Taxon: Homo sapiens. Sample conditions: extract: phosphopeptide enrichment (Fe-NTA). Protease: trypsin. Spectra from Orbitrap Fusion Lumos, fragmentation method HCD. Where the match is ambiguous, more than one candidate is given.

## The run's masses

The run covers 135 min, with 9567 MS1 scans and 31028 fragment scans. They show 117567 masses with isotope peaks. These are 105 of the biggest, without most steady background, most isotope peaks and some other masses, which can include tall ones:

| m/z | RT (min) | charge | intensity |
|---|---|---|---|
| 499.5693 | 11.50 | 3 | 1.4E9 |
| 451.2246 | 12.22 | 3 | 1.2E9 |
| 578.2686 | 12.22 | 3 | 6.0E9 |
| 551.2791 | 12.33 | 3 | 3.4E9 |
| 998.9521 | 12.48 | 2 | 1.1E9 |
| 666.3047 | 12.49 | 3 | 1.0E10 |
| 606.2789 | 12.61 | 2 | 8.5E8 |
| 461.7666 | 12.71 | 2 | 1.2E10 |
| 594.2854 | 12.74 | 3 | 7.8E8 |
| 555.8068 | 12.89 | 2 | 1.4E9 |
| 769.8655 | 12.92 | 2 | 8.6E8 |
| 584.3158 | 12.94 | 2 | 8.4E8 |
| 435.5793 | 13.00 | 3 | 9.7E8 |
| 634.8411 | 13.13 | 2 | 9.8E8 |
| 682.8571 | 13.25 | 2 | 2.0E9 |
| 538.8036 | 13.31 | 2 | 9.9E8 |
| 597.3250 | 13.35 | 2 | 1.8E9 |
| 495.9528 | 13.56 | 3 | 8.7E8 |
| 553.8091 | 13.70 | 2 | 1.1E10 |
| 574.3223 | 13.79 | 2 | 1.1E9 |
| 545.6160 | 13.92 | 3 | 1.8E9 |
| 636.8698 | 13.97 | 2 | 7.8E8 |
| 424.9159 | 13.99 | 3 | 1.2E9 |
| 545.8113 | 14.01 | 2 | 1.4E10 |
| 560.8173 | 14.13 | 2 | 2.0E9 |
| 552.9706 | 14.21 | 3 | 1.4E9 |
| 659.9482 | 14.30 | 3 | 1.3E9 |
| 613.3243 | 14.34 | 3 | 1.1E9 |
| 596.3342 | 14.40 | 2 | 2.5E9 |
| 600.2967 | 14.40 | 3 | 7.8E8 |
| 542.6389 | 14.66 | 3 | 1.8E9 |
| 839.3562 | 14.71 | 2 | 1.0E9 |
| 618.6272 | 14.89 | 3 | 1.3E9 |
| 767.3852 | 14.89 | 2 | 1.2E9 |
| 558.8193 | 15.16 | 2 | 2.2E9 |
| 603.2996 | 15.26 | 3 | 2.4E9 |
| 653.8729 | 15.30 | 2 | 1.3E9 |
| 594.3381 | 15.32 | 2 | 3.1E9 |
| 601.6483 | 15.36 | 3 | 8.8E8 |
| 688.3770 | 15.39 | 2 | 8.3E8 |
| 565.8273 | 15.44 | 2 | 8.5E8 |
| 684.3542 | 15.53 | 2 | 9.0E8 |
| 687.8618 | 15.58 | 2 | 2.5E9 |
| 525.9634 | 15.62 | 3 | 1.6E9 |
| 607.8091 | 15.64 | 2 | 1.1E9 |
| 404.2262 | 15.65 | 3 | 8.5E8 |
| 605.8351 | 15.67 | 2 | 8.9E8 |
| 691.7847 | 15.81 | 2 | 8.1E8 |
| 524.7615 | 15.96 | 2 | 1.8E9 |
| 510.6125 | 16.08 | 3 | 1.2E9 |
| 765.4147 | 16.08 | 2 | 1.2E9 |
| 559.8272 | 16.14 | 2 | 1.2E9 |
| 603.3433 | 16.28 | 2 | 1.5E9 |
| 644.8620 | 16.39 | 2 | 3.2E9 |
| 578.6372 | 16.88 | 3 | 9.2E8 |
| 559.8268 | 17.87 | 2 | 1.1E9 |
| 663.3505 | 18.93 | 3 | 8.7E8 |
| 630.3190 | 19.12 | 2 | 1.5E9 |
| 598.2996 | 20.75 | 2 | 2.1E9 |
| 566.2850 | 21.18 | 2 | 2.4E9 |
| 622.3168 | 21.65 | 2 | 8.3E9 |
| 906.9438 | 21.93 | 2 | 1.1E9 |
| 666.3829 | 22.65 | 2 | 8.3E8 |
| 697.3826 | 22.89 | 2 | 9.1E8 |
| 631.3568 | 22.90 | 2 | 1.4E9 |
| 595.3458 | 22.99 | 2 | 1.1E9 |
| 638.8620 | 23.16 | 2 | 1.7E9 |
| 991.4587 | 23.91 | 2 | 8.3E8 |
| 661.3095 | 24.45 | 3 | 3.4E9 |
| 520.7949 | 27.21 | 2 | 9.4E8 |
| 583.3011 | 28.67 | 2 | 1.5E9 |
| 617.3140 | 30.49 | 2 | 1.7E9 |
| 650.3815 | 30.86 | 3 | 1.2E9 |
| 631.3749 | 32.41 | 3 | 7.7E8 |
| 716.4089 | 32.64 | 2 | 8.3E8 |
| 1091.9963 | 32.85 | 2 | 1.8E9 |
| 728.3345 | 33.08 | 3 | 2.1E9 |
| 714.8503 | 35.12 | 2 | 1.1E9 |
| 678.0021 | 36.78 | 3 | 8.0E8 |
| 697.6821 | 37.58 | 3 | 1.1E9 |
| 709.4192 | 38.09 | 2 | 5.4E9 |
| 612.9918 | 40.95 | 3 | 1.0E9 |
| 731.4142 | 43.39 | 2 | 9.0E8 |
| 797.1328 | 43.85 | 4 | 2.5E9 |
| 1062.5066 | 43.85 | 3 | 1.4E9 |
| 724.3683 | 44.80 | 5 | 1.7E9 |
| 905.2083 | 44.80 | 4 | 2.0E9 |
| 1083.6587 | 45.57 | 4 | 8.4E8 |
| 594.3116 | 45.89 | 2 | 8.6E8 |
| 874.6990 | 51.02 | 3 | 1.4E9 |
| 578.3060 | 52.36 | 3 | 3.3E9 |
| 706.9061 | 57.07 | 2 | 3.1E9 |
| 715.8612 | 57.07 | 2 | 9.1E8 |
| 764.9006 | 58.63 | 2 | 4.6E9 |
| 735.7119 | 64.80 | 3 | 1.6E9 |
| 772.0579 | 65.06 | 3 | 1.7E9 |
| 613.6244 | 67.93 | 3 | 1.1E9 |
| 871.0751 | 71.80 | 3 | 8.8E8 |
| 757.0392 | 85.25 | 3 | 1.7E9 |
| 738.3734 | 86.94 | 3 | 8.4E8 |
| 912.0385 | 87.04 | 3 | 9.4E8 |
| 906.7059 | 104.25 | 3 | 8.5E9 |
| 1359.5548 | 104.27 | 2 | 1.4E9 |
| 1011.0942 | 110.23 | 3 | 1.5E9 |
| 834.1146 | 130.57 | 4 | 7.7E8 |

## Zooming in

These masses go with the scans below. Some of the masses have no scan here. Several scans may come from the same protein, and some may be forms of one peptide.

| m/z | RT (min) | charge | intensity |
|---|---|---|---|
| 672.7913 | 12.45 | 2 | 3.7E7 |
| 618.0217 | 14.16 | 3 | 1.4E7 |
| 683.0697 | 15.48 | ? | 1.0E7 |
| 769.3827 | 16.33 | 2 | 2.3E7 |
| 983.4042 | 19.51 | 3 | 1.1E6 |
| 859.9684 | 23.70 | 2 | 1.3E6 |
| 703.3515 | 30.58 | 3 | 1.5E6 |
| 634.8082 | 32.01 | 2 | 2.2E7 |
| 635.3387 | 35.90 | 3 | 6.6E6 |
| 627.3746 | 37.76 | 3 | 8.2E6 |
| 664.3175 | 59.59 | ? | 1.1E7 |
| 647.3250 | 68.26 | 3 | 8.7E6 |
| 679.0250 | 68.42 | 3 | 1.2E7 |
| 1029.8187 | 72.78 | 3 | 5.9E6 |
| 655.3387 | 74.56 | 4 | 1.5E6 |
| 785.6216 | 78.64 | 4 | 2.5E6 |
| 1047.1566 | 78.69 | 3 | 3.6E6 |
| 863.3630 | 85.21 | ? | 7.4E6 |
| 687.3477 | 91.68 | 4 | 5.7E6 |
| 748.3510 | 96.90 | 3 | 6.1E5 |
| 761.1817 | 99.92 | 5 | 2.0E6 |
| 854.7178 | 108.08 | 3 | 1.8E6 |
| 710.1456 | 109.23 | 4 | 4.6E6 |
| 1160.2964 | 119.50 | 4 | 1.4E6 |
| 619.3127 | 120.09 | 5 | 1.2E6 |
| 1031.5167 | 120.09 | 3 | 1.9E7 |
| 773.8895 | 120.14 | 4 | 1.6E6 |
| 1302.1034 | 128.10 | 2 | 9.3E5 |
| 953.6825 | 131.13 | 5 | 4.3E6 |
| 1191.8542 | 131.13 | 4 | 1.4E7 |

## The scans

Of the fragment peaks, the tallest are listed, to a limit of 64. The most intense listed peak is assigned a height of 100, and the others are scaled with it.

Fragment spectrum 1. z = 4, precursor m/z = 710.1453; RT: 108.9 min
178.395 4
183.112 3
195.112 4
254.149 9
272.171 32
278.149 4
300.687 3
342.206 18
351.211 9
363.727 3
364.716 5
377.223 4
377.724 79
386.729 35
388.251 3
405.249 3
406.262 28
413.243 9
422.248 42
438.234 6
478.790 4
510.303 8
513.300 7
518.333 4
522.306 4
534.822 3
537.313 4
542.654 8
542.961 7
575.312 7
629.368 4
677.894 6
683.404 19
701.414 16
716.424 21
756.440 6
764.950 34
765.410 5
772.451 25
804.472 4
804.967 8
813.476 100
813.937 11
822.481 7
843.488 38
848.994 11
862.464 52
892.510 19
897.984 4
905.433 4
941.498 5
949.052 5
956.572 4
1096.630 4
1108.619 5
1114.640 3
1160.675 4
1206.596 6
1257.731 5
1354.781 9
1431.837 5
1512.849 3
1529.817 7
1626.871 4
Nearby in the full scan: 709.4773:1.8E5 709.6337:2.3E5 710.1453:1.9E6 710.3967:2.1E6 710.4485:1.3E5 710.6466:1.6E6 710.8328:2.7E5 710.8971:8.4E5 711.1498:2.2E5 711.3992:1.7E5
Labelled peaks:
272.171 y2 +PR
905.433 y8
1206.596 y11 +STL
1529.817 y14 +PLI
765.410 y14^2
1626.871 y15 +P
813.937 y15^2
542.961 y15^3
862.464 y16^2 +P
575.312 y16^3
897.984 y17^2 +A
941.498 y18^2 +S
406.262 b1 +[TMTpro]-T
701.414 b4 +PPT
772.451 b5 +A
843.488 b6 +A
956.572 b7 +L
1114.640 b9 +SA
537.313 y5-H3PO4
1108.619 y11-H3PO4
1431.837 y14-H3PO4
716.424 y14-H3PO4^2
764.950 y15-H3PO4^2
813.476 y16-H3PO4^2
848.994 y17-H3PO4^2
892.510 y18-H3PO4^2
949.052 y19-H3PO4^2
683.404 b4-H2O
1096.630 b9-H2O
195.112 internal-PP
405.249 internal-PPPL
438.234 internal-PPTAA
518.333 internal-PPPLI
Rank 1: [TMTpro]-TPPTAALSAPPPLISTLGGRPVS[Phospho]PR
Reliability: fairly confident, 95%
From: Autism susceptibility gene 2 protein (AUTS2, Q8WXX7)

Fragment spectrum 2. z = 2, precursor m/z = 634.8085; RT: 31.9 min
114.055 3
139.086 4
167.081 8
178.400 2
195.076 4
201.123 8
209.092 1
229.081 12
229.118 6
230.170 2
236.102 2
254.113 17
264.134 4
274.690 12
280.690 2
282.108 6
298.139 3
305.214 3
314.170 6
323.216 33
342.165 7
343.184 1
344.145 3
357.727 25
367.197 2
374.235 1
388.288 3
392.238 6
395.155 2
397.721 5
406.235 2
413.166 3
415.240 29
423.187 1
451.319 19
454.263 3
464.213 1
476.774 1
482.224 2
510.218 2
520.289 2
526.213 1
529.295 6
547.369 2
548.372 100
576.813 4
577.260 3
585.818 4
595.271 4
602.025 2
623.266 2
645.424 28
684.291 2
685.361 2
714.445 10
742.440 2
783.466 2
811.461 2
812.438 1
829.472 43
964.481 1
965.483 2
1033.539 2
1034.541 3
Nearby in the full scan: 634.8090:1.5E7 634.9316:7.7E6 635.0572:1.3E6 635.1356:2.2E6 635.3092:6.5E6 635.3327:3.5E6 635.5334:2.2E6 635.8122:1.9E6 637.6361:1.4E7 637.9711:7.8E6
Labelled peaks:
451.319 y1 +K[TMTpro]
548.372 y2 +P
645.424 y3 +P
114.055 b1 +[Acetyl]-A
229.081 b2 +D
342.165 b3 +L
714.445 y4-H3PO4
357.727 y4-H3PO4^2
829.472 y5-H3PO4
415.240 y5-H3PO4^2
529.295 y7-H3PO4^2
526.213 b5-H3PO4
623.266 b6-H3PO4
314.170 a3
585.818 precursor-H3PO4^2
201.123 internal-DL-CO
229.118 internal-DL
344.145 internal-DLD
305.214 whole tag
Rank 1: [Acetyl]-ADLDS[Phospho]PPK[TMTpro]
Reliability: confident, 99%
From: Conserved oligomeric Golgi complex subunit 4 (COG4, Q9H9E3)

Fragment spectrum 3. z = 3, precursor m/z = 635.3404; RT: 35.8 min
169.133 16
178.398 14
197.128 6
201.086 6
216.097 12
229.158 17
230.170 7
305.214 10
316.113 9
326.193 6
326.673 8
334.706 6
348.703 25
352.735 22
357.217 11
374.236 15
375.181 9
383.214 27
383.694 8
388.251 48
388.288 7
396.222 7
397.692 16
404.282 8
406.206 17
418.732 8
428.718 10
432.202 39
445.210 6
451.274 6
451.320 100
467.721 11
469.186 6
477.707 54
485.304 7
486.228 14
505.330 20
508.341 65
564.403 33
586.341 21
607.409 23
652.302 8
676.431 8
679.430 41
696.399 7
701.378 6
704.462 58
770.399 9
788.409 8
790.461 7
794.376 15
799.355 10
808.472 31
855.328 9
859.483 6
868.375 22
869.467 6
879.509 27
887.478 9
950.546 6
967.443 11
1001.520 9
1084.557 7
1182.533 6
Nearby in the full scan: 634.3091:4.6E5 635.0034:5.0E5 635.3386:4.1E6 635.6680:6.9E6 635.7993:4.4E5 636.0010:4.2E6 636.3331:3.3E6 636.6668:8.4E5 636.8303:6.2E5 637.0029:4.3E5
Labelled peaks:
451.320 y1 +K[TMTpro]
508.341 y2 +G
607.409 y3 +V
704.462 y4 +P
352.735 y4^2
799.355 b4
451.274 y6-H2O^2
652.302 b3-H2O
701.378 b4-H3PO4
788.409 b5-H3PO4
868.375 b5-H2O
887.478 b6-H3PO4
967.443 b6-H2O
1001.520 b7-H3PO4
1182.533 b8-H2O
305.214 whole tag
Rank 1: [TMTpro]-S[Phospho]PTESVNTPVGK[TMTpro]
Reliability: confident, 98%
From: MAP kinase-activating death domain protein (MADD, Q8WXG6)

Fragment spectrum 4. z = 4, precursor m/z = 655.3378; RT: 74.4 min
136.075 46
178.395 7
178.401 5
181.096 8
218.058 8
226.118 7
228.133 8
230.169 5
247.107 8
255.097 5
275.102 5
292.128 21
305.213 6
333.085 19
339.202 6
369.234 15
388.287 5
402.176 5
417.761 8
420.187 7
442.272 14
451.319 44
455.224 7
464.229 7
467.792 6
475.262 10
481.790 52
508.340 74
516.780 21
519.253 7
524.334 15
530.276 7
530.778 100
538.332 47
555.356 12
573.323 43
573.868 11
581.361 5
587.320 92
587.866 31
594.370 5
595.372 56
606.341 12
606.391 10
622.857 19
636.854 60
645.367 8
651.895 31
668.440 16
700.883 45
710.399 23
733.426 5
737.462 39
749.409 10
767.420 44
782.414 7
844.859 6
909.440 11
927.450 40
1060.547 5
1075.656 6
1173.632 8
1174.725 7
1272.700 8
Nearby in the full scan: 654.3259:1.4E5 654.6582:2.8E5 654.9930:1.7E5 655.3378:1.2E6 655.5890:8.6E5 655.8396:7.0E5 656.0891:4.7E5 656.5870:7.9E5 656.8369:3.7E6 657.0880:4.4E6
Labelled peaks:
451.319 y1 +K[TMTpro]
508.340 y2 +G
595.372 y3 +S
710.399 y4 +D
767.420 y5 +G
927.450 y6 +C[Carbamidomethyl]
464.229 y6^2
442.272 b1 +[TMTpro]-H
555.356 b2 +L
668.440 b3 +L
1060.547 b6 +S[Phospho]PQ
530.778 b6^2
1173.632 b7 +L
587.320 b7^2
1272.700 b8 +V
636.854 b8^2
700.883 b9^2 +Q
782.414 b10^2 +Y
749.409 y5-H2O
909.440 y6-H2O
455.224 y6-H2O^2
519.253 y7-H2O^2
737.462 b4-H3PO4
369.234 b4-H3PO4^2
417.761 b5-H3PO4^2
481.790 b6-H3PO4^2
1075.656 b7-H3PO4
538.332 b7-H3PO4^2
1174.725 b8-H3PO4
587.866 b8-H3PO4^2
651.895 b9-H3PO4^2
733.426 b10-H3PO4^2
218.058 internal-C[Carbamidomethyl]G
226.118 internal-PQ
228.133 internal-VQ
292.128 internal-QY
333.085 internal-C[Carbamidomethyl]GD
339.202 internal-PQL
420.187 internal-QYQ
136.075 immonium Y
305.213 whole tag
Rank 1: [TMTpro]-HLLS[Phospho]PQLVQYQC[Carbamidomethyl]GDSGK[TMTpro]
Reliability: confident, 99%
From: Centrosomal protein of 72 kDa (CEP72, Q9P209)

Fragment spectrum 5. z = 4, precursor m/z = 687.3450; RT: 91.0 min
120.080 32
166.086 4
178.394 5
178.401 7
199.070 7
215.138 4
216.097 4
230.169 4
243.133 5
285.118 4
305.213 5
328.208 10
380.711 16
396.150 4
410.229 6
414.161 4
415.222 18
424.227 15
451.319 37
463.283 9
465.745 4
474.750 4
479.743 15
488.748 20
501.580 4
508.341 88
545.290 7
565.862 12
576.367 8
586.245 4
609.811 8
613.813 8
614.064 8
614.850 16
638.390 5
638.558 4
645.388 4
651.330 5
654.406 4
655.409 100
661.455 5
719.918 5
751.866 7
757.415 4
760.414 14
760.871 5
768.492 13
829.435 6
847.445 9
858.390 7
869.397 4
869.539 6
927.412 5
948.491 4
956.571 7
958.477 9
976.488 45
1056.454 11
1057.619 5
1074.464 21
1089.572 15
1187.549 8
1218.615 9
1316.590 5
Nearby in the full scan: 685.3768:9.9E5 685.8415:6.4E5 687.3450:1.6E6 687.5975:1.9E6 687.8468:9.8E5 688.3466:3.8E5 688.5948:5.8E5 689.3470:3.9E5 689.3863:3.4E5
Labelled peaks:
451.319 y1 +K[TMTpro]
508.341 y2 +G
655.409 y3 +F
328.208 y3^2
768.492 y4 +I
869.539 y5 +T
956.571 y6 +S
1057.619 y7 +T
463.283 b2 +[TMTpro]-GT
576.367 b3 +L
858.390 b5 +S[Phospho]D
1074.464 b7 +SE
1187.549 b8 +I
1316.590 b9 +E
645.388 b4-H3PO4
760.414 b5-H3PO4
847.445 b6-H3PO4
927.412 b6-H2O
976.488 b7-H3PO4
1056.454 b7-H2O
1089.572 b8-H3PO4
1218.615 b9-H3PO4
215.138 internal-TL
216.097 internal-TN
243.133 internal-EI
120.080 immonium F
305.213 whole tag
Rank 1: [TMTpro]-GTLS[Phospho]DSEIETNSATSTIFGK[TMTpro]
Reliability: confident, 99%
From: MAP kinase-activating death domain protein (MADD, Q8WXG6)

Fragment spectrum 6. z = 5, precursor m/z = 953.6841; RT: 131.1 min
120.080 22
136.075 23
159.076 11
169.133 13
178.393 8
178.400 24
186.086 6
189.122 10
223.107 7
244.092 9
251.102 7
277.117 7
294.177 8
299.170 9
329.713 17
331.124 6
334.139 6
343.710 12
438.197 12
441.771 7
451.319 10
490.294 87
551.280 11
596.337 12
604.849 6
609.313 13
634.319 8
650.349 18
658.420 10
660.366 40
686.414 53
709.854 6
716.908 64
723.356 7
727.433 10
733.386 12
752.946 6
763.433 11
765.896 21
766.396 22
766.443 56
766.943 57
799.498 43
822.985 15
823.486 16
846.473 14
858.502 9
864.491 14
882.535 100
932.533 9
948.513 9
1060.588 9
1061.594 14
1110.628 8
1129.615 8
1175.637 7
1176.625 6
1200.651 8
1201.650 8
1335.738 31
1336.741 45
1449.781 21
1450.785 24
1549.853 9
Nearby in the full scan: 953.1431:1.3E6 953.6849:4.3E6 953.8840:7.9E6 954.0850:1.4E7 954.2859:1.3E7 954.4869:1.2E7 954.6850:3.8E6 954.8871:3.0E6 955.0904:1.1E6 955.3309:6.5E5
Labelled peaks:
189.122 y2 +AV
727.433 y7
864.491 y8 +H
1110.628 y10 +FV
1335.738 y12 +PQ
1449.781 y13 +N
490.294 b2 +[TMTpro]-GQ
686.414 b4 +PV
799.498 b5 +L
846.473 y8-H2O
882.535 b6-H3PO4
658.420 a4
299.170 internal-IAN
331.124 internal-DQS
334.139 internal-FEG
438.197 internal-PPDQ
551.280 internal-PPDQL
609.313 internal-PQFVH
650.349 internal-PPDQLV
120.080 immonium F
136.075 immonium Y
1336.741 y12 isotope
1450.785 y13 isotope
Rank 1: [TMTpro]-GQPVLT[Phospho]PPDQLVIANIDQSDFEGFSYVNPQFVHPILQSAV
Reliability: fairly confident, 90%
From: Protein kinase C alpha type (PRKCA, P17252)

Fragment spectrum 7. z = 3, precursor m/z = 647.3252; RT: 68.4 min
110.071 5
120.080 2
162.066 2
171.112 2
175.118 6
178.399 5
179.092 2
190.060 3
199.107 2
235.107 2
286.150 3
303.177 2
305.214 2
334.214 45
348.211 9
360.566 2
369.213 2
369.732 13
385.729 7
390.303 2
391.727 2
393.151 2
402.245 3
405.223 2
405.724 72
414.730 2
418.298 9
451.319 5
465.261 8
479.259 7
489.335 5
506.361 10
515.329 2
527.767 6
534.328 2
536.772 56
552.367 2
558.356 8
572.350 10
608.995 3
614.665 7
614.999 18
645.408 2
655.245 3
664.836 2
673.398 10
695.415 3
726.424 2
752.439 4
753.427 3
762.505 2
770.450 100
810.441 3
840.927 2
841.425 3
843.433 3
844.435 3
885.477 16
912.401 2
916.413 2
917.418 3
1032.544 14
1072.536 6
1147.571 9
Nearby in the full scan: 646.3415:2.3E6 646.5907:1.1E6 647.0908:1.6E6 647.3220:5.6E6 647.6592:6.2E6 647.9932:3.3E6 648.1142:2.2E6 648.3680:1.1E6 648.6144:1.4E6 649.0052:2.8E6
Labelled peaks:
175.118 y1 +R
303.177 y2 +Q
402.245 y3 +V
515.329 y4 +L
572.350 y5 +G
673.398 y6 +T
770.450 y7 +P
385.729 y7^2
885.477 y8 +D
1032.544 y9 +F
1147.571 y10 +D
418.298 b1 +[TMTpro]-I
489.335 b2 +A
286.150 y2-NH3
752.439 y7-H2O
753.427 y7-NH3
558.356 b3-H3PO4
695.415 b4-H3PO4
348.211 b4-H3PO4^2
810.441 b5-H3PO4
405.724 b5-H3PO4^2
479.259 b6-H3PO4^2
1072.536 b7-H3PO4
536.772 b7-H3PO4^2
390.303 a1
614.665 precursor-H3PO4^3
171.112 internal-GL
199.107 internal-PT
369.213 internal-PTGL
110.071 immonium H
120.080 immonium F
305.214 whole tag
Rank 1: [TMTpro]-IAS[Phospho]HDFDPTGLVQR
Reliability: confident, 99%
From: Isoform 2 of Rho guanine nucleotide exchange factor 12 (ARHGEF12, Q9NZN5-2)

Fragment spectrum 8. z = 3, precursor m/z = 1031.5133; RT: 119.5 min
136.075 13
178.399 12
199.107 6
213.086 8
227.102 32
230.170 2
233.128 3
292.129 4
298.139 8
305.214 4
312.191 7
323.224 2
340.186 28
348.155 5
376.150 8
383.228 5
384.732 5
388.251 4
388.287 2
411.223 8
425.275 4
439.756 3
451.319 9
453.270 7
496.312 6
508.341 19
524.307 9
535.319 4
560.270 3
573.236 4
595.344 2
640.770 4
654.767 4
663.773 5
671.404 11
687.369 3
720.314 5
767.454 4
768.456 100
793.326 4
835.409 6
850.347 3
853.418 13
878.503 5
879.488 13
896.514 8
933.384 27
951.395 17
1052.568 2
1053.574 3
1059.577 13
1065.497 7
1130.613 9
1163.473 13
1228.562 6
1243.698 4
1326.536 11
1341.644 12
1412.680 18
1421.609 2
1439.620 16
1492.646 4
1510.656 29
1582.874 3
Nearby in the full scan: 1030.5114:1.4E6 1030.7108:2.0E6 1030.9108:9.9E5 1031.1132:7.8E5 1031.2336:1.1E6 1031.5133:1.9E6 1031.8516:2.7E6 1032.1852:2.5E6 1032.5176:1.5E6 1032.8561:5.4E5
Labelled peaks:
451.319 y1 +K[TMTpro]
508.341 y2 +G
671.404 y3 +Y
768.456 y4 +P
384.732 y4^2
896.514 y5 +Q
1059.577 y6 +Y
1130.613 y7 +A
1243.698 y8 +I
1582.874 y11 +PEI
793.326 b3 +[TMTpro]-T[Phospho]FC[Carbamidomethyl]
850.347 b4 +G
951.395 b5 +T
1163.473 b7 +PD
1326.536 b8 +Y
1439.620 b9 +I
1510.656 b10 +A
879.488 y5-NH3
535.319 b2-H3PO4
853.418 b5-H3PO4
933.384 b5-H2O
1065.497 b7-H3PO4
1228.562 b8-H3PO4
1341.644 b9-H3PO4
1421.609 b9-H2O
1412.680 b10-H3PO4
1492.646 b10-H2O
199.107 internal-TP
213.086 internal-PD
227.102 internal-PE
292.129 internal-YQ
298.139 internal-APE
340.186 internal-PEI
376.150 internal-PDY
411.223 internal-IAPE
453.270 internal-PEII
524.307 internal-PEIIA
560.270 internal-PDYIA
687.369 internal-PEIIAY
136.075 immonium Y
305.214 whole tag
Rank 1: [TMTpro]-T[Phospho]FC[Carbamidomethyl]GTPDYIAPEIIAYQPYGK[TMTpro]
Reliability: confident, 99%
From: Protein kinase C alpha type (PRKCA, P17252) (or a close relative)

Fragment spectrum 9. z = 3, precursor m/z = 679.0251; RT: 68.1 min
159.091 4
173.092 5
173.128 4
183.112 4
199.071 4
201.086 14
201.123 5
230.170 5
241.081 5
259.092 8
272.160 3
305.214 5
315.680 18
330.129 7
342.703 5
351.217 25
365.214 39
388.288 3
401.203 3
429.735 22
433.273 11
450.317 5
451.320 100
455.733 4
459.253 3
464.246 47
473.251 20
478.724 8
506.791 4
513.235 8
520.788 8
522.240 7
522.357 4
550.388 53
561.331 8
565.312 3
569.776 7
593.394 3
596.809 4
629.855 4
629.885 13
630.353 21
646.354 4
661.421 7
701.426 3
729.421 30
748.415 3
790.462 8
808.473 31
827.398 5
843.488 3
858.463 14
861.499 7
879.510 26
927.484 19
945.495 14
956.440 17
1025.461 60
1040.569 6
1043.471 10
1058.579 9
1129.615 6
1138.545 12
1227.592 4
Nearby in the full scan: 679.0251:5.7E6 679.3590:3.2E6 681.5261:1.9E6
Labelled peaks:
451.320 y1 +K[TMTpro]
550.388 y2 +V
808.473 y4 +EE
879.510 y5 +A
433.273 b1 +[TMTpro]-Q
561.331 b2 +Q
827.398 b4 +S[Phospho]V
956.440 b5 +E
1043.471 b6 +S
1227.592 b8 +LA
661.421 y3-H2O
790.462 y4-H2O
861.499 y5-H2O
630.353 b3-H3PO4
729.421 b4-H3PO4
858.463 b5-H3PO4
945.495 b6-H3PO4
1025.461 b6-H2O
1058.579 b7-H3PO4
1138.545 b7-H2O
1129.615 b8-H3PO4
173.092 internal-AE-CO
173.128 internal-SL-CO
183.112 internal-SL-H2O
201.086 internal-AE
201.123 internal-SL
241.081 internal-EE-H2O
259.092 internal-EE
272.160 internal-SLA
330.129 internal-AEE
401.203 internal-ESLA
305.214 whole tag
Rank 1: [TMTpro]-QQS[Phospho]VESLAEEVK[TMTpro]
Reliability: confident, 99%
From: Nesprin-2 (SYNE2, Q8WXH0)

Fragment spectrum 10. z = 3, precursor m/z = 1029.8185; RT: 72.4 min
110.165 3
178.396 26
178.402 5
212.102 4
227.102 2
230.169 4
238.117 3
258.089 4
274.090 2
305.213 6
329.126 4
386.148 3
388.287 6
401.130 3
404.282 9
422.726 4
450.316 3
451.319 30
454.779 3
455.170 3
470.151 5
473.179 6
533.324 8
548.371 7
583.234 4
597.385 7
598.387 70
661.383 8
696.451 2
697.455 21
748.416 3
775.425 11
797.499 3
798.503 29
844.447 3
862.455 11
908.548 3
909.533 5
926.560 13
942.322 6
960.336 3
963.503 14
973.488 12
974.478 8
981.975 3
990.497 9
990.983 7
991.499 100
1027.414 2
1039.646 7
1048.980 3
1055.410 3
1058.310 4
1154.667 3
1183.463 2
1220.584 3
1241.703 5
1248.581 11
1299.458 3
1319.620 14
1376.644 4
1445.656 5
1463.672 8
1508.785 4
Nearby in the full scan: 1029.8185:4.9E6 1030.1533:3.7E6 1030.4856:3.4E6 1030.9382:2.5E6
Labelled peaks:
451.319 y1 +K[TMTpro]
598.387 y2 +F
697.455 y3 +V
798.503 y4 +T
926.560 y5 +Q
1039.646 y6 +L
1154.667 y7 +D
1241.703 y8 +S
1048.980 y16^2
404.282 b1 +[TMTpro]-V
533.324 b2 +E
661.383 b3 +Q
775.425 b4 +N
862.455 b5 +S
991.499 b6 +E
1248.581 b8 +PC[Carbamidomethyl]
1319.620 b9 +A
1376.644 b10 +G
1463.672 b11 +S
908.548 y5-H2O
909.533 y5-NH3
454.779 y5-H2O^2
844.447 b5-H2O
973.488 b6-H2O
974.478 b6-NH3
1445.656 b11-H2O
963.503 a6
1220.584 a8
227.102 internal-EP
258.089 internal-PC[Carbamidomethyl]
329.126 internal-PC[Carbamidomethyl]A
386.148 internal-PC[Carbamidomethyl]AG
473.179 internal-PC[Carbamidomethyl]AGS
305.213 whole tag
Rank 1: [TMTpro]-VEQNSEPC[Carbamidomethyl]AGSSS[Phospho]ESDLQTVFK[TMTpro]
Reliability: tentative, 50%
Could also be: [TMTpro]-VEQNSEPC[Carbamidomethyl]AGSS[Phospho]SESDLQTVFK[TMTpro], doubtful, 30%; [TMTpro]-VEQNSEPC[Carbamidomethyl]AGS[Phospho]SSESDLQTVFK[TMTpro], doubtful, 10%
The doubt is over which residue is modified.
From: Putative E3 ubiquitin-protein ligase UBR7 (UBR7, Q8N806)

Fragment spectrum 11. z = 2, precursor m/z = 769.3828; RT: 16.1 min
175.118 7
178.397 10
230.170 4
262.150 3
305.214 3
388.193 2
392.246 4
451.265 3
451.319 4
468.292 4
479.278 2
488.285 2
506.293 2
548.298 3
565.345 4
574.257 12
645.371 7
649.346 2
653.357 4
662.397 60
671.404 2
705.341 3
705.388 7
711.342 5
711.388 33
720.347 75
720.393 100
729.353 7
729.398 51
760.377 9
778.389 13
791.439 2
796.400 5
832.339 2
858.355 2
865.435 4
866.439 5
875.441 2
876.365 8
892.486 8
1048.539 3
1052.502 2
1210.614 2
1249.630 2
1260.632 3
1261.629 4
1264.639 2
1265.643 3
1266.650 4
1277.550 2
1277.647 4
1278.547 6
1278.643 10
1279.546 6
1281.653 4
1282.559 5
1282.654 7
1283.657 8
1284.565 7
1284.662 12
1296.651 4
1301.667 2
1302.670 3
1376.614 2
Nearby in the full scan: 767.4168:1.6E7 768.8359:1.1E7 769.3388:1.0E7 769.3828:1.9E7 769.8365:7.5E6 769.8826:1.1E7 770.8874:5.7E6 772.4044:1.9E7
Labelled peaks:
175.118 y1 +R
468.292 y4 +PPV
565.345 y5 +P
662.397 y6 +P
791.439 y7 +E
892.486 y8 +T
392.246 b1 +[TMTpro]-S
479.278 b2 +S
876.365 b5 +S[Phospho]TE
451.265 y4-NH3
645.371 y6-NH3
1048.539 y10-H3PO4
548.298 b3-H3PO4
649.346 b4-H3PO4
778.389 b5-H3PO4
858.355 b5-H2O
875.441 b6-H3PO4
720.393 precursor-H3PO4^2
760.377 precursor-H2O^2
488.285 internal-PPPPV
305.214 whole tag
Rank 1: [TMTpro]-SSS[Phospho]TEPPPPVR
Reliability: confident, 98%
From: Cleavage and polyadenylation specificity factor subunit 7 (CPSF7, Q8N684)

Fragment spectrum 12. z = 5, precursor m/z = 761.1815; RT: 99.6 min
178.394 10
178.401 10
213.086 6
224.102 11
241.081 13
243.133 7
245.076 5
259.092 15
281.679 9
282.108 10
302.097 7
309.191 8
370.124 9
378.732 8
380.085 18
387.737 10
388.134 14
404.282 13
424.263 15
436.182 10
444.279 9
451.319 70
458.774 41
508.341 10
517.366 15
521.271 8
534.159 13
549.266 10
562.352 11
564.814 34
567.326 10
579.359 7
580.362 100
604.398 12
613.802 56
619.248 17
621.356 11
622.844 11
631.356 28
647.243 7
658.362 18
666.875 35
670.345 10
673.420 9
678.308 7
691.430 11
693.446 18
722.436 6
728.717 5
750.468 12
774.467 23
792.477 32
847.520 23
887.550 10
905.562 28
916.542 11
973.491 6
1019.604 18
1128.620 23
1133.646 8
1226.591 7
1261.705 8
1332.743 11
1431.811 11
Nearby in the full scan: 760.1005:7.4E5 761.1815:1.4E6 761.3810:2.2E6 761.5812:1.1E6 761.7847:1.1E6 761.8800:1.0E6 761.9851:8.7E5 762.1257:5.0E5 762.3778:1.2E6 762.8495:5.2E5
Labelled peaks:
451.319 y1 +K[TMTpro]
580.362 y2 +E
693.446 y3 +I
750.468 y4 +G
847.520 y5 +P
424.263 y5^2
1226.591 y8 +PDS[Phospho]
613.802 y8^2
670.345 y9^2 +I
404.282 b1 +[TMTpro]-V
517.366 b2 +L
604.398 b3 +S
691.430 b4 +S
792.477 b5 +T
905.562 b6 +I
1019.604 b7 +N
1133.646 b8 +N
1261.705 b9 +Q
1332.743 b10 +A
1431.811 b11 +V
562.352 y2-H2O
281.679 y2-H2O^2
916.542 y6-H3PO4
458.774 y6-H3PO4^2
1128.620 y8-H3PO4
564.814 y8-H3PO4^2
621.356 y9-H3PO4^2
673.420 b4-H2O
774.467 b5-H2O
887.550 b6-H2O
213.086 internal-PD
241.081 internal-EE-H2O
243.133 internal-IE
245.076 internal-DE
259.092 internal-EE
302.097 internal-DEG
370.124 internal-EEE-H2O
380.085 internal-PDS[Phospho]
388.134 internal-EEE
534.159 internal-PDS[Phospho]PG
647.243 internal-PDS[Phospho]PGI
Rank 1: [TMTpro]-VLSSTINNQAVETDEGIEEEIPDS[Phospho]PGIEK[TMTpro]
Reliability: confident, 99%
From: Rho GTPase-activating protein 12 (ARHGAP12, Q8IWW6)

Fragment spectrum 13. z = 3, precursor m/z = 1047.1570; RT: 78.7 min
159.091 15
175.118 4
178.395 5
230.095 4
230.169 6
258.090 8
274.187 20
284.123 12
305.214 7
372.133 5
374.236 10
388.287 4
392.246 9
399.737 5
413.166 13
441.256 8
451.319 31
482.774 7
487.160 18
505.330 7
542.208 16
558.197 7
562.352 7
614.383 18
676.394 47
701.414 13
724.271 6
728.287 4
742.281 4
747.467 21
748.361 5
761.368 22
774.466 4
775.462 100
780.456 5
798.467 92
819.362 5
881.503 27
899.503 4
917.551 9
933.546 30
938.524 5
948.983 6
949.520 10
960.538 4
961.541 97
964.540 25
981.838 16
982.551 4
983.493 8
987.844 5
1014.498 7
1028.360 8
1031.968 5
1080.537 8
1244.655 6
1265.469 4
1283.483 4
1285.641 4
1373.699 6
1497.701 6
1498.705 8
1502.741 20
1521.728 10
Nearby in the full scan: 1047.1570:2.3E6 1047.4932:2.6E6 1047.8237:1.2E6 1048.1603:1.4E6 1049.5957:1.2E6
Labelled peaks:
451.319 y1 +K[TMTpro]
614.383 y2 +Y
701.414 y3 +S
798.467 y4 +P
399.737 y4^2
1080.537 y6 +TT[Phospho]
819.362 y11^2
392.246 b1 +[TMTpro]-S
505.330 b2 +L
562.352 b3 +G
676.394 b4 +N
775.462 b5 +V
961.541 b6 +W
1244.655 b9 +PGE
1373.699 b10 +E
1502.741 b11 +E
780.456 y4-H2O
881.503 y5-H3PO4
441.256 y5-H3PO4^2
982.551 y6-H3PO4
747.467 a5
933.546 a6
1014.498 precursor-H3PO4^3
230.095 internal-PC[Carbamidomethyl]-CO
258.090 internal-PC[Carbamidomethyl]
284.123 internal-PGE
372.133 internal-PC[Carbamidomethyl]N
413.166 internal-PGEE
487.160 internal-PC[Carbamidomethyl]ND
542.208 internal-PGEEE
558.197 internal-PC[Carbamidomethyl]NDA
159.091 immonium W
305.214 whole tag
Rank 1: [TMTpro]-SLGNVWPGEEEPC[Carbamidomethyl]NDATT[Phospho]PSYK[TMTpro]
Reliability: fairly confident, 95%
From: BEN domain-containing protein 3 (BEND3, Q5T5X7)

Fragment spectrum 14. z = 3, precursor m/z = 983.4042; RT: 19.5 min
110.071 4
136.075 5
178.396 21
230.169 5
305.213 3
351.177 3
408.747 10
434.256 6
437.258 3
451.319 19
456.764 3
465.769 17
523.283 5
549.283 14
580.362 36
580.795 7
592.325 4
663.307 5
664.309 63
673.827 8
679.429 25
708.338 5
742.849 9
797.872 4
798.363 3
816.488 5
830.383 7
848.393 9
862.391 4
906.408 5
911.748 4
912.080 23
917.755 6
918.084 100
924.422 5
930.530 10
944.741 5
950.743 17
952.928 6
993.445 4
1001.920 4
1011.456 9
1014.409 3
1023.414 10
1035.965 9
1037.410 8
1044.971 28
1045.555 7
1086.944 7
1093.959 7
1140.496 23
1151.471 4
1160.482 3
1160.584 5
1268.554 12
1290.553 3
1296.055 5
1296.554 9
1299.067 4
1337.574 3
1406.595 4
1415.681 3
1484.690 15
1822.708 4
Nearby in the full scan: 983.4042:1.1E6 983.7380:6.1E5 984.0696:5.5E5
Labelled peaks:
451.319 y1 +K[TMTpro]
580.362 y2 +E
679.429 y3 +V
816.488 y4 +H
408.747 y4^2
437.258 y5^2 +G
930.530 y6 +G
465.769 y6^2
1045.555 y7 +D
523.283 y7^2
1160.584 y8 +D
580.795 y8^2
673.827 y10^2 +GE
434.256 b1 +[TMTpro]-E
549.283 b2 +D
664.309 b3 +D
848.393 b5 +PS
1011.456 b6 +Y
1140.496 b7 +E
1268.554 b8 +Q
456.764 y6-H2O^2
708.338 y11-H3PO4^2
1001.920 y15-H3PO4^2
1093.959 y17-H3PO4^2
1151.471 y18-H3PO4^2
830.383 b5-H2O
993.445 b6-H2O
1337.574 b9-H3PO4
950.743 precursor-H3PO4^3
351.177 internal-GGHV
110.071 immonium H
136.075 immonium Y
305.213 whole tag
Rank 1: [TMTpro]-EDDPSYEQS[Phospho]S[Phospho]GEDDGGHVEK[TMTpro]
Reliability: confident, 99%
From: S100P-binding protein (S100PBP, Q96BU1)

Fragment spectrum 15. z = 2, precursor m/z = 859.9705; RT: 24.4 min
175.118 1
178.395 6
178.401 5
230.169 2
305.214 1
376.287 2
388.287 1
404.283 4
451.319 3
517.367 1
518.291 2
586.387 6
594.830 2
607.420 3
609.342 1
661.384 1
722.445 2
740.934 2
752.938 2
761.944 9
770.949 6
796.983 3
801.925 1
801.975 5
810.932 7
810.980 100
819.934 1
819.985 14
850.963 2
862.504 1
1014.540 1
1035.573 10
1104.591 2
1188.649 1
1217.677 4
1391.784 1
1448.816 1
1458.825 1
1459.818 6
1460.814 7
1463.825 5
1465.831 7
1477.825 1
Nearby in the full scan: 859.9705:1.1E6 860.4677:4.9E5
Labelled peaks:
451.319 y1 +K[TMTpro]
607.420 y2 +R
722.445 y3 +D
1035.573 y6 +PSE
518.291 y6^2
404.283 b1 +[TMTpro]-V
517.367 b2 +I
1104.591 y7-H3PO4
1217.677 y8-H3PO4
609.342 y8-H3PO4^2
586.387 b3-H3PO4
1014.540 b7-H3PO4
376.287 a1
810.980 precursor-H3PO4^2
850.963 precursor-H2O^2
305.214 whole tag
Rank 1: [TMTpro]-VIS[Phospho]PSEDRK[TMTpro]
Reliability: confident, 99%
From: Protein kinase C alpha type (PRKCA, P17252)

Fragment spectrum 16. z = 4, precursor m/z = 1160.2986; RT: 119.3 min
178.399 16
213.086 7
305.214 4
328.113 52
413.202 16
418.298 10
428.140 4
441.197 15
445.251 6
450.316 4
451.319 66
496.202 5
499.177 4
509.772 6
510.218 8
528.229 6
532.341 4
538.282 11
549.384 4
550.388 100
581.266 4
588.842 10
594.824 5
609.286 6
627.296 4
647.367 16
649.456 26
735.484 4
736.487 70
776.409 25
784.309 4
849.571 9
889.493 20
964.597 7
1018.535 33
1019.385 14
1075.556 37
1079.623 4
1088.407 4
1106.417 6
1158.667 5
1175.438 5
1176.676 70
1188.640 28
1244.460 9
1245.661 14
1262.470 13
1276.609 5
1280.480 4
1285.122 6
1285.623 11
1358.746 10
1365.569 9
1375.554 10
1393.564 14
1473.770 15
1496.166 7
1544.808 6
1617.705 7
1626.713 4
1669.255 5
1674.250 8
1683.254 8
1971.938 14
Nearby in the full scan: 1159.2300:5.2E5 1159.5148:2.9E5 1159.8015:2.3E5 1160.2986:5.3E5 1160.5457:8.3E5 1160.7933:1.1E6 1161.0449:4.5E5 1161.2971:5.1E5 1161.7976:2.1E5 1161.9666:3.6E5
Labelled peaks:
451.319 y1 +K[TMTpro]
550.388 y2 +V
649.456 y3 +V
736.487 y4 +S
849.571 y5 +I
964.597 y6 +D
1079.623 y7 +D
1176.676 y8 +P
588.842 y8^2
1285.122 y20^2
418.298 b1 +[TMTpro]-I
532.341 b2 +N
647.367 b3 +D
776.409 b4 +E
889.493 b5 +L
1018.535 b6 +E
1075.556 b7 +G
1188.640 b8 +L
1245.661 b9 +G
1358.746 b10 +L
1473.770 b11 +D
1544.808 b12 +A
1158.667 y8-H2O
1971.938 b17-H3PO4
1276.609 b22-H3PO4^2
213.086 internal-DP
328.113 internal-PDD
413.202 internal-SLPD
441.197 internal-LPDD
528.229 internal-PDDIS
581.266 internal-PPRDD
627.296 internal-PDDISV
305.214 whole tag
1285.623 y20^2 isotope
Rank 1: [TMTpro]-INDELEGLGLDAGS[Phospho]EGDPPRDDC[Carbamidomethyl]YDSSSLPDDISVVK[TMTpro]
Reliability: confident, 98%
From: BEN domain-containing protein 3 (BEND3, Q5T5X7)

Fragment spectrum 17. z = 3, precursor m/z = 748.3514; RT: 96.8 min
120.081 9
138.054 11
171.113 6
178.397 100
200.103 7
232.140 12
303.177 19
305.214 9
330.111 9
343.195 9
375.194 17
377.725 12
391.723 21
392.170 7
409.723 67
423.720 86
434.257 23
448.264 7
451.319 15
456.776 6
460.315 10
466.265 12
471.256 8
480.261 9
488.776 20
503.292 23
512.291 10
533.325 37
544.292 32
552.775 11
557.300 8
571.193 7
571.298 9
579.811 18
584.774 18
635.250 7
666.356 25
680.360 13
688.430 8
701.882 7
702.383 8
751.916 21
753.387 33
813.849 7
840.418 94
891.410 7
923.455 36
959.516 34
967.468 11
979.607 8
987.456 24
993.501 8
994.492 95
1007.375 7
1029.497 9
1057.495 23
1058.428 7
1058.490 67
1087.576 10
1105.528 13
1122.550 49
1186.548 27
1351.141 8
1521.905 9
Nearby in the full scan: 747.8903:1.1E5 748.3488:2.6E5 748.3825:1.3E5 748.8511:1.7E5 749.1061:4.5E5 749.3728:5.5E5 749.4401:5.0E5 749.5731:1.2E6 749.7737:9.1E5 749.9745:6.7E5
Labelled peaks:
232.140 y2 +GR
303.177 y3 +A
503.292 y5 +TV
666.356 y6 +Y
753.387 y7 +S
840.418 y8 +S
987.456 y9 +M[Oxidation]
1058.490 y10 +A
1186.548 y11 +Q
434.257 b1 +[TMTpro]-E
533.325 b2 +V
680.360 b3 +M[Oxidation]
1057.495 b6 +S[Phospho]PL
923.455 y9-CH4SO
994.492 y10-CH4SO
1122.550 y11-CH4SO
584.774 y11-H2O^2
959.516 b6-H3PO4
993.501 b6-CH4SO
1087.576 b7-H3PO4
1029.497 a6
305.214 whole tag
Rank 1: [TMTpro]-EVM[Oxidation]S[Phospho]PLQAM[Oxidation]SSYTVAGR
Reliability: confident, 99%
From: Neurolysin, mitochondrial (NLN, Q9BYT8)

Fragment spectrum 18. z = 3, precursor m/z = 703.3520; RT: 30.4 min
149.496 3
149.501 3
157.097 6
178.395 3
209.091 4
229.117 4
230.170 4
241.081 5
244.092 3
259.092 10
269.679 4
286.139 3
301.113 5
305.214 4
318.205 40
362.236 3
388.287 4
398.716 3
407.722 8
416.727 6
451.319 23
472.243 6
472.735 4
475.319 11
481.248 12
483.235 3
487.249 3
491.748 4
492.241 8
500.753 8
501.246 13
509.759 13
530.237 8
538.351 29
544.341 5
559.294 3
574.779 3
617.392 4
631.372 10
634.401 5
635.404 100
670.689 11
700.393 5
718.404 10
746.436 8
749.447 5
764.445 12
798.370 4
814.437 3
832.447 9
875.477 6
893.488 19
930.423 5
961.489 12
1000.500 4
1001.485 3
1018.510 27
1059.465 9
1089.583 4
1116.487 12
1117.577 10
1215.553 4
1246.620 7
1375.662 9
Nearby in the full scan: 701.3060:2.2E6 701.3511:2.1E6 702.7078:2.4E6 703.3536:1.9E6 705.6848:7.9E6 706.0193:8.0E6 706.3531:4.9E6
Labelled peaks:
451.319 y1 +K[TMTpro]
538.351 y2 +S
269.679 y2^2
635.404 y3 +P
318.205 y3^2
764.445 y4 +E
893.488 y5 +E
362.236 b1 +[TMTpro]-G
475.319 b2 +I
930.423 b6
1059.465 b7 +E
1116.487 b8 +G
1215.553 b9 +V
617.392 y3-H2O
746.436 y4-H2O
875.477 y5-H2O
544.341 b3-H3PO4
631.372 b4-H3PO4
718.404 b5-H3PO4
798.370 b5-H2O
832.447 b6-H3PO4
961.489 b7-H3PO4
1018.510 b8-H3PO4
1117.577 b9-H3PO4
1246.620 b10-H3PO4
1375.662 b11-H3PO4
670.689 precursor-H3PO4^3
157.097 internal-GV
229.117 internal-VE
241.081 internal-EE-H2O
244.092 internal-NE
259.092 internal-EE
286.139 internal-EGV
301.113 internal-NEG
305.214 whole tag
Rank 1: [TMTpro]-GIS[Phospho]SSNEGVEEPSK[TMTpro]
Reliability: leaning, 80%
Could also be: [TMTpro]-GISS[Phospho]SNEGVEEPSK[TMTpro], doubtful, 10%
The doubt is over which residue is modified.
From: CDKN2A-interacting protein (CDKN2AIP, Q9NXV6)

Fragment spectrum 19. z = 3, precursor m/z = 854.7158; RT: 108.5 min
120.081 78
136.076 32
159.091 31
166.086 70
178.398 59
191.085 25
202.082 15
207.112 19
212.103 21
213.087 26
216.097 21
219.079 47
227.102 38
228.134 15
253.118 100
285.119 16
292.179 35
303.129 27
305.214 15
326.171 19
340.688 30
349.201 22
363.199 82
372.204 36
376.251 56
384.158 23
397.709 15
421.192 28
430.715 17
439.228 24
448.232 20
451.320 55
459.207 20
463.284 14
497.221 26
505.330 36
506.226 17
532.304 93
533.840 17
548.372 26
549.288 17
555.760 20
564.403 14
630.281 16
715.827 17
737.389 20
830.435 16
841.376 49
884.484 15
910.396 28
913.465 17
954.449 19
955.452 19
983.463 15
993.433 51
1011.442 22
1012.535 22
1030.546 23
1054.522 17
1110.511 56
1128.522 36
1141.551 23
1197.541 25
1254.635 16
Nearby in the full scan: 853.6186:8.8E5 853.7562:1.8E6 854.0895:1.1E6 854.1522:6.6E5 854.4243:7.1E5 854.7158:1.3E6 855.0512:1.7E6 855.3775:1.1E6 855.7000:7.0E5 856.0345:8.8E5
Labelled peaks:
166.086 y1 +F
253.118 y2 +S
384.158 y3 +M
376.251 b1 +[TMTpro]-A
463.284 b2 +S
630.281 b3 +S[Phospho]
841.376 b5 +PN
1128.522 b8 +STV
532.304 b3-H3PO4
830.435 b6-H3PO4
910.396 b6-H2O
1011.442 b7-H2O
1030.546 b8-H3PO4
1110.511 b8-H2O
1197.541 b9-H2O
228.134 internal-GGI
285.119 internal-NST-H2O
303.129 internal-NST
120.081 immonium F
305.214 whole tag
Rank 1: [TMTpro]-ASS[Phospho]PNSTVSNTSTEGFGGIMSF
Reliability: fairly confident, 90%
From: MAP kinase-activating death domain protein (MADD, Q8WXG6)

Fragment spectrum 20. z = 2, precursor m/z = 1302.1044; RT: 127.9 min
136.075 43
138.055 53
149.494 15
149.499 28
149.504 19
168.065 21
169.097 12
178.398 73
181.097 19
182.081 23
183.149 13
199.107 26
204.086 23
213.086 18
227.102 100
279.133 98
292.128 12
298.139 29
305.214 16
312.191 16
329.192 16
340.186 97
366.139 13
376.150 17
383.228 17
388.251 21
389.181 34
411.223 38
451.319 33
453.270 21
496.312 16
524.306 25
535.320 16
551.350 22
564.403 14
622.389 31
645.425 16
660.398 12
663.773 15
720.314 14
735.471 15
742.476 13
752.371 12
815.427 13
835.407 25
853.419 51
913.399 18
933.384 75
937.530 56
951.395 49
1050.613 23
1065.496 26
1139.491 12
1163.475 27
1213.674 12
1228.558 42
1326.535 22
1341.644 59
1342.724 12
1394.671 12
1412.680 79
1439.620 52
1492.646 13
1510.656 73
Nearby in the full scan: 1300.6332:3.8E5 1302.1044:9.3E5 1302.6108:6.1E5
Against scan 8, this peptide measures about 489.32 Da lighter. Recurring here: that scan's b5, b7, b8, b9 and b10. Moved by the same mass: that scan's y3 to 182.081 (y1 here), y4 to 279.133 (y2 here).
Labelled peaks:
182.081 y1 +Y
279.133 y2 +P
951.395 b5
1163.475 b7 +PD
1326.535 b8 +Y
1439.620 b9 +I
1510.656 b10 +A
389.181 y3-H2O
535.320 b2-H3PO4
752.371 b4-H3PO4
853.419 b5-H3PO4
933.384 b5-H2O
1065.496 b7-H3PO4
1228.558 b8-H3PO4
1341.644 b9-H3PO4
1412.680 b10-H3PO4
1492.646 b10-H2O
298.139 internal-APE
340.186 internal-PEI
376.150 internal-PDY
411.223 internal-IAPE
453.270 internal-PEII
524.306 internal-PEIIA
136.075 immonium Y
305.214 whole tag
Rank 1: [TMTpro]-T[Phospho]FC[Carbamidomethyl]GTPDYIAPEIIAYQPY
Reliability: fairly confident, 90%
Could also be: [TMTpro]-TFC[Carbamidomethyl]GT[Phospho]PDYIAPEIIAYQPY, doubtful, 10%
The doubt is over which residue is modified.
From: Protein kinase C alpha type (PRKCA, P17252) (or a close relative)

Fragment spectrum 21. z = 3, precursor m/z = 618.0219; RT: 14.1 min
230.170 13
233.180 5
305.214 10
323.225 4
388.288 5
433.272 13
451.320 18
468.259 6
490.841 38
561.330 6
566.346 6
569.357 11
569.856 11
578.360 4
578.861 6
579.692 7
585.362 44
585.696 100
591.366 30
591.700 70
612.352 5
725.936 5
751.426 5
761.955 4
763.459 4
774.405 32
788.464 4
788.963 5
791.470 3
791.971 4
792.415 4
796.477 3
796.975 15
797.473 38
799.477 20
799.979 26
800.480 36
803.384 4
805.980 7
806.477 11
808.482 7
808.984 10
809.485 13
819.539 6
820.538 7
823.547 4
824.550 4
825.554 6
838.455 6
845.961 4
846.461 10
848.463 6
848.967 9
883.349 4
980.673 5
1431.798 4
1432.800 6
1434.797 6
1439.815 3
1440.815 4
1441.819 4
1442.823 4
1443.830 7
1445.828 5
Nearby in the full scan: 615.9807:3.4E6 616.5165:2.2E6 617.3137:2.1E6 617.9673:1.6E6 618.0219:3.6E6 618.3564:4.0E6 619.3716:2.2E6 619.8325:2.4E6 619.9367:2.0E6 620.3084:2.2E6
Labelled peaks:
451.320 y1 +K[TMTpro]
980.673 y3 +PK[TMTpro]
490.841 y3^2
433.272 b1 +[TMTpro]-Q
561.330 b2 +Q
774.405 b5-H3PO4
585.362 precursor-H3PO4^3
612.352 precursor-NH3^3
305.214 whole tag
Rank 1: [TMTpro]-QQS[Phospho]GSPK[TMTpro]K[TMTpro]
Reliability: leaning, 70%
Could also be: [TMTpro]-QQSGS[Phospho]PK[TMTpro]K[TMTpro], doubtful, 30%
The doubt is over which residue is modified.
From: CDKN2A-interacting protein (CDKN2AIP, Q9NXV6)

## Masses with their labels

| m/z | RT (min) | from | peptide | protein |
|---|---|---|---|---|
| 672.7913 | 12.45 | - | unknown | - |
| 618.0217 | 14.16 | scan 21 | [TMTpro]-QQS[Phospho]GSPK[TMTpro]K[TMTpro] (site uncertain) | CDKN2AIP |
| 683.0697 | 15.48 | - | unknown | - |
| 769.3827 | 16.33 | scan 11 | [TMTpro]-SSS[Phospho]TEPPPPVR | CPSF7 |
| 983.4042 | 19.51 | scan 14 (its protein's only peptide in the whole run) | [TMTpro]-EDDPSYEQS[Phospho]S[Phospho]GEDDGGHVEK[TMTpro] | S100PBP (rests on one peptide) |
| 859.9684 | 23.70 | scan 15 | [TMTpro]-VIS[Phospho]PSEDRK[TMTpro] | PRKCA |
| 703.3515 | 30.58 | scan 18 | [TMTpro]-GIS[Phospho]SSNEGVEEPSK[TMTpro] (site uncertain) | CDKN2AIP |
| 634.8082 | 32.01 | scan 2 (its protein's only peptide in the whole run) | [Acetyl]-ADLDS[Phospho]PPK[TMTpro] | COG4 (rests on one peptide) |
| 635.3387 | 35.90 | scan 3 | [TMTpro]-S[Phospho]PTESVNTPVGK[TMTpro] | MADD |
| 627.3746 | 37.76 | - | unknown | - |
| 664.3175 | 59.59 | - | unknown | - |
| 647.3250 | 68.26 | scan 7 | [TMTpro]-IAS[Phospho]HDFDPTGLVQR | ARHGEF12 |
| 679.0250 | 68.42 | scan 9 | [TMTpro]-QQS[Phospho]VESLAEEVK[TMTpro] | SYNE2 |
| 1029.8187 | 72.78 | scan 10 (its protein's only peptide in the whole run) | [TMTpro]-VEQNSEPC[Carbamidomethyl]AGSSS[Phospho]ESDLQTVFK[TMTpro] (site uncertain) | UBR7 (rests on one peptide) |
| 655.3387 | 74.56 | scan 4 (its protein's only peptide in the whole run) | [TMTpro]-HLLS[Phospho]PQLVQYQC[Carbamidomethyl]GDSGK[TMTpro] | CEP72 (rests on one peptide) |
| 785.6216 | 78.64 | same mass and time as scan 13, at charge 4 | [TMTpro]-SLGNVWPGEEEPC[Carbamidomethyl]NDATT[Phospho]PSYK[TMTpro] | BEND3 |
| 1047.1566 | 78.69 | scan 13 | [TMTpro]-SLGNVWPGEEEPC[Carbamidomethyl]NDATT[Phospho]PSYK[TMTpro] | BEND3 |
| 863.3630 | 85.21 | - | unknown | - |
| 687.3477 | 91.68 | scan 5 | [TMTpro]-GTLS[Phospho]DSEIETNSATSTIFGK[TMTpro] | MADD |
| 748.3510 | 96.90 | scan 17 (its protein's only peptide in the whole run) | [TMTpro]-EVM[Oxidation]S[Phospho]PLQAM[Oxidation]SSYTVAGR | NLN (rests on one peptide) |
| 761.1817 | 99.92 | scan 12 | [TMTpro]-VLSSTINNQAVETDEGIEEEIPDS[Phospho]PGIEK[TMTpro] | ARHGAP12 |
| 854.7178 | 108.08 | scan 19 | [TMTpro]-ASS[Phospho]PNSTVSNTSTEGFGGIMSF | MADD |
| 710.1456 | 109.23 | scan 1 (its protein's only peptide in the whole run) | [TMTpro]-TPPTAALSAPPPLISTLGGRPVS[Phospho]PR | AUTS2 (rests on one peptide) |
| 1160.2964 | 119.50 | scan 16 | [TMTpro]-INDELEGLGLDAGS[Phospho]EGDPPRDDC[Carbamidomethyl]YDSSSLPDDISVVK[TMTpro] | BEND3 |
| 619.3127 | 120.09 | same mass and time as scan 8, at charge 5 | [TMTpro]-T[Phospho]FC[Carbamidomethyl]GTPDYIAPEIIAYQPYGK[TMTpro] | PRKCA (or a close relative) |
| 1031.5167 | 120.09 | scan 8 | [TMTpro]-T[Phospho]FC[Carbamidomethyl]GTPDYIAPEIIAYQPYGK[TMTpro] | PRKCA (or a close relative) |
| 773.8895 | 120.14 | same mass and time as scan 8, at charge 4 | [TMTpro]-T[Phospho]FC[Carbamidomethyl]GTPDYIAPEIIAYQPYGK[TMTpro] | PRKCA (or a close relative) |
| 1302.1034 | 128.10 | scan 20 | [TMTpro]-T[Phospho]FC[Carbamidomethyl]GTPDYIAPEIIAYQPY (site uncertain) | PRKCA (or a close relative) |
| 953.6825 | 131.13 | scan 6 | [TMTpro]-GQPVLT[Phospho]PPDQLVIANIDQSDFEGFSYVNPQFVHPILQSAV | PRKCA |
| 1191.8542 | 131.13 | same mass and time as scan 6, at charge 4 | [TMTpro]-GQPVLT[Phospho]PPDQLVIANIDQSDFEGFSYVNPQFVHPILQSAV | PRKCA |

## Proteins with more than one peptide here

- Scans 3, 5 and 19: 3 peptides of MAP kinase-activating death domain protein (MADD, Q8WXG6). These scans cover residues 828-849, 1059-1070 and 1236-1255 of its 1647 residues.
- Scans 6, 8, 15 and 20: 4 peptides of Protein kinase C alpha type (PRKCA, P17252). These scans cover residues 317-325, 497-517 and 633-672 of its 672 residues. 2 of the peptides could also come from a close relative.
- Scans 13 and 16: 2 peptides of BEN domain-containing protein 3 (BEND3, Q5T5X7). These scans cover residues 107-128 and 476-512 of its 828 residues.
- Scans 18 and 21: 2 peptides of CDKN2A-interacting protein (CDKN2AIP, Q9NXV6). These scans cover residues 129-142 and 264-271 of its 580 residues.